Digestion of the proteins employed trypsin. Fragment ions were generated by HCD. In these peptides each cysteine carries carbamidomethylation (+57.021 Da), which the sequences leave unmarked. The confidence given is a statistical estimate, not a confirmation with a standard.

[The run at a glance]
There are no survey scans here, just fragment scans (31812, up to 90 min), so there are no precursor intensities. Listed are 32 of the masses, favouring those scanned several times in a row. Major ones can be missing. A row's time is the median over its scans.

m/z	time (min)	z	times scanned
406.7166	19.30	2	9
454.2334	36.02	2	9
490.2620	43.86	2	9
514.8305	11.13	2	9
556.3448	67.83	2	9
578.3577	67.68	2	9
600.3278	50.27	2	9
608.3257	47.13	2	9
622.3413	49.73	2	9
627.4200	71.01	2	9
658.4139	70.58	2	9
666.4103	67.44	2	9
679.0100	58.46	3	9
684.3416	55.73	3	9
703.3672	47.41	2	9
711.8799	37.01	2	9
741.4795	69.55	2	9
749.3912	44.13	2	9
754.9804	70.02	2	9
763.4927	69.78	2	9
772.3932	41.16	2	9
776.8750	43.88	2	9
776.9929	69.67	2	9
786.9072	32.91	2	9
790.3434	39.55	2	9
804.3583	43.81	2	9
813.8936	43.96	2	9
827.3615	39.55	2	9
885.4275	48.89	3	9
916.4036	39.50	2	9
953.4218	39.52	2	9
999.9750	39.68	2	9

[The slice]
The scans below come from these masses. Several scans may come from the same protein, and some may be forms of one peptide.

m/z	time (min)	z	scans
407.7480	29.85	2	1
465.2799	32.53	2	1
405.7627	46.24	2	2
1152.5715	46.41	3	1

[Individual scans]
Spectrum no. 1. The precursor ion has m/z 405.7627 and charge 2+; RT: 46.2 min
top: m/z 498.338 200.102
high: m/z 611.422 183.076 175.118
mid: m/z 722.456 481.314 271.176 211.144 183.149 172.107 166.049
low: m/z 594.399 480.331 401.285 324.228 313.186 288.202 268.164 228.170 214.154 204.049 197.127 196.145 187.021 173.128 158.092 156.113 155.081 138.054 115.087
Match: AQIPILR
Conf.: probable, 85%
Matched peaks: 158.092 y1-NH3; 172.107 a2; 175.118 y1; 183.076 b2-NH3; 183.149 IP-CO internal; 200.102 b2; 211.144 IP internal; 271.176 y2-NH3; 288.202 y2; 313.186 b3; 324.228 IPI internal; 401.285 y3; 480.331 y4-H2O; 481.314 y4-NH3; 498.338 y4; 594.399 y5-NH3; 611.422 y5; 722.456 y6-NH3

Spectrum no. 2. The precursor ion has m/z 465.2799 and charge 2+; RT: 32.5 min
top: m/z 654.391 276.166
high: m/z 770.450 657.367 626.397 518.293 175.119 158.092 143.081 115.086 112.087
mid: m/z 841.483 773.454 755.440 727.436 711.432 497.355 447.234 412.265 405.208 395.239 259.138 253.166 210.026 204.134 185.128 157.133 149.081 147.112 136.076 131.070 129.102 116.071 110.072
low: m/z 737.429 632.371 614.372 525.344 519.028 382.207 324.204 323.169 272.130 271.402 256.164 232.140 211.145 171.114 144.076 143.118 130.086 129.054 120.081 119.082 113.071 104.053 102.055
Match: AAIRLETR
Conf.: confident, 99%
Matched peaks: 102.055 immonium E; 112.087 immonium R-NH3; 115.086 a2; 143.081 b2; 157.133 AI-CO internal; 158.092 y1-NH3; 175.119 y1; 185.128 AI internal; 256.164 b3; 259.138 y2-NH3; 276.166 y2; 395.239 b4-NH3; 405.208 y3; 412.265 b4; 497.355 a5; 518.293 y4; 525.344 b5; 626.397 a6; 654.391 b6; 657.367 y5-NH3; 737.429 b7-H2O; 755.440 b7; 770.450 y6-NH3; 841.483 y7-NH3

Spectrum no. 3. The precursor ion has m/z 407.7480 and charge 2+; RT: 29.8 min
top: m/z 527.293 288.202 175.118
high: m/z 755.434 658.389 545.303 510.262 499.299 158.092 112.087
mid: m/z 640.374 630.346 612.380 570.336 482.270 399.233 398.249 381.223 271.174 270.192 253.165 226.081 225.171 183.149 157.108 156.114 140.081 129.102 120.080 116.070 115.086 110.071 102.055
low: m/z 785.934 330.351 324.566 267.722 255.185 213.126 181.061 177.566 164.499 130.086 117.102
Match: RLEAGLR
Conf.: possible, 50%
Lower-ranked matches: RIEAGIR (possible, 50%)
Leucine and isoleucine cannot be told apart here.
Source protein: Cohesin subunit SA-1 (STAG1, Q8WVM7)
Matched peaks (first sequence): 102.055 immonium E; 112.087 immonium R-NH3; 157.108 y1-H2O; 158.092 y1-NH3; 175.118 y1; 253.165 b2-NH3; 270.192 b2; 271.174 y2-NH3; 288.202 y2; 381.223 b3-H2O; 398.249 y4-H2O; 399.233 b3; 499.299 a5; 510.262 b5-NH3; 527.293 b5; 545.303 y5; 612.380 a6; 640.374 b6; 658.389 y6

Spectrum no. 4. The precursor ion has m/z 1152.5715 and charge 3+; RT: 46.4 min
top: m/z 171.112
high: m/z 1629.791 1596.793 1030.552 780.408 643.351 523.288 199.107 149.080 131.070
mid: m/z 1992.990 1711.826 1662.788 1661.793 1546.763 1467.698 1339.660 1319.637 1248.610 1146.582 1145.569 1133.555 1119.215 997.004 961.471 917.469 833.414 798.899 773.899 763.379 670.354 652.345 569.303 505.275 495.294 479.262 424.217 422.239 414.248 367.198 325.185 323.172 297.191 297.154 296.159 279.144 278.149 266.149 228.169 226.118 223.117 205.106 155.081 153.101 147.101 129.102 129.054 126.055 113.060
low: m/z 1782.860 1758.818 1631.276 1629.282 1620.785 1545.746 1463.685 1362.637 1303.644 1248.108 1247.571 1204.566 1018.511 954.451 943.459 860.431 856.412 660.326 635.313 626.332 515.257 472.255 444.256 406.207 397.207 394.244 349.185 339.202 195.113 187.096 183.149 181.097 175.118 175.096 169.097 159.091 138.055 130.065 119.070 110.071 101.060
Match: TPPAGVFYQGWSATPIAN[+0.9840]GSLGHDIHHPRGDAK
Conf.: confident, 99%
Matched peaks: 110.071 immonium H; 129.102 y1-H2O; 159.091 immonium W; 169.097 PA internal; 171.112 a2; 181.097 b2-H2O; 195.113 PP internal; 199.107 b2; 226.118 PAG internal; 266.149 PPA internal; 278.149 b3-H2O; 296.159 b3; 323.172 PPAG internal; 325.185 PAGV internal; 339.202 a4; 349.185 b4-H2O; 367.198 b4; 397.207 PIAN[+0.9840] internal; 406.207 b5-H2O; 422.239 PPAGV internal; 424.217 b5; 472.255 PAGVF internal; 495.294 a6; 505.275 b6-H2O; 523.288 b6; 569.303 PPAGVF internal; 626.332 y6-NH3; 635.313 PAGVFY internal; 643.351 y6; 652.345 b7-H2O; 670.354 b7; 763.379 y7-NH3; 780.408 y7; 798.899 y15++; 833.414 b8; 856.412 y16++; 917.469 y8; 943.459 b9-H2O; 961.471 b9; 997.004 y19++; 1030.552 y9; 1145.569 y10; 1146.582 y10 M+1; 1204.566 b11; 1248.108 y24++; 1339.660 y12; 1362.637 b13; 1463.685 b14; 1596.793 y15; 1620.785 y31-NH3++; 1629.282 y31++; 1711.826 y16; 1782.860 y17; 1992.990 y19

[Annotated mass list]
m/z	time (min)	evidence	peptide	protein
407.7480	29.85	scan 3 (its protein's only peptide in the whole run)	RLEAGLR (I or L uncertain)	STAG1 (rests on one peptide)
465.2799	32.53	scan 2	AAIRLETR	-
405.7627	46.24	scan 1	AQIPILR	-
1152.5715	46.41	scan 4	TPPAGVFYQGWSATPIAN[+0.9840]GSLGHDIHHPRGDAK	-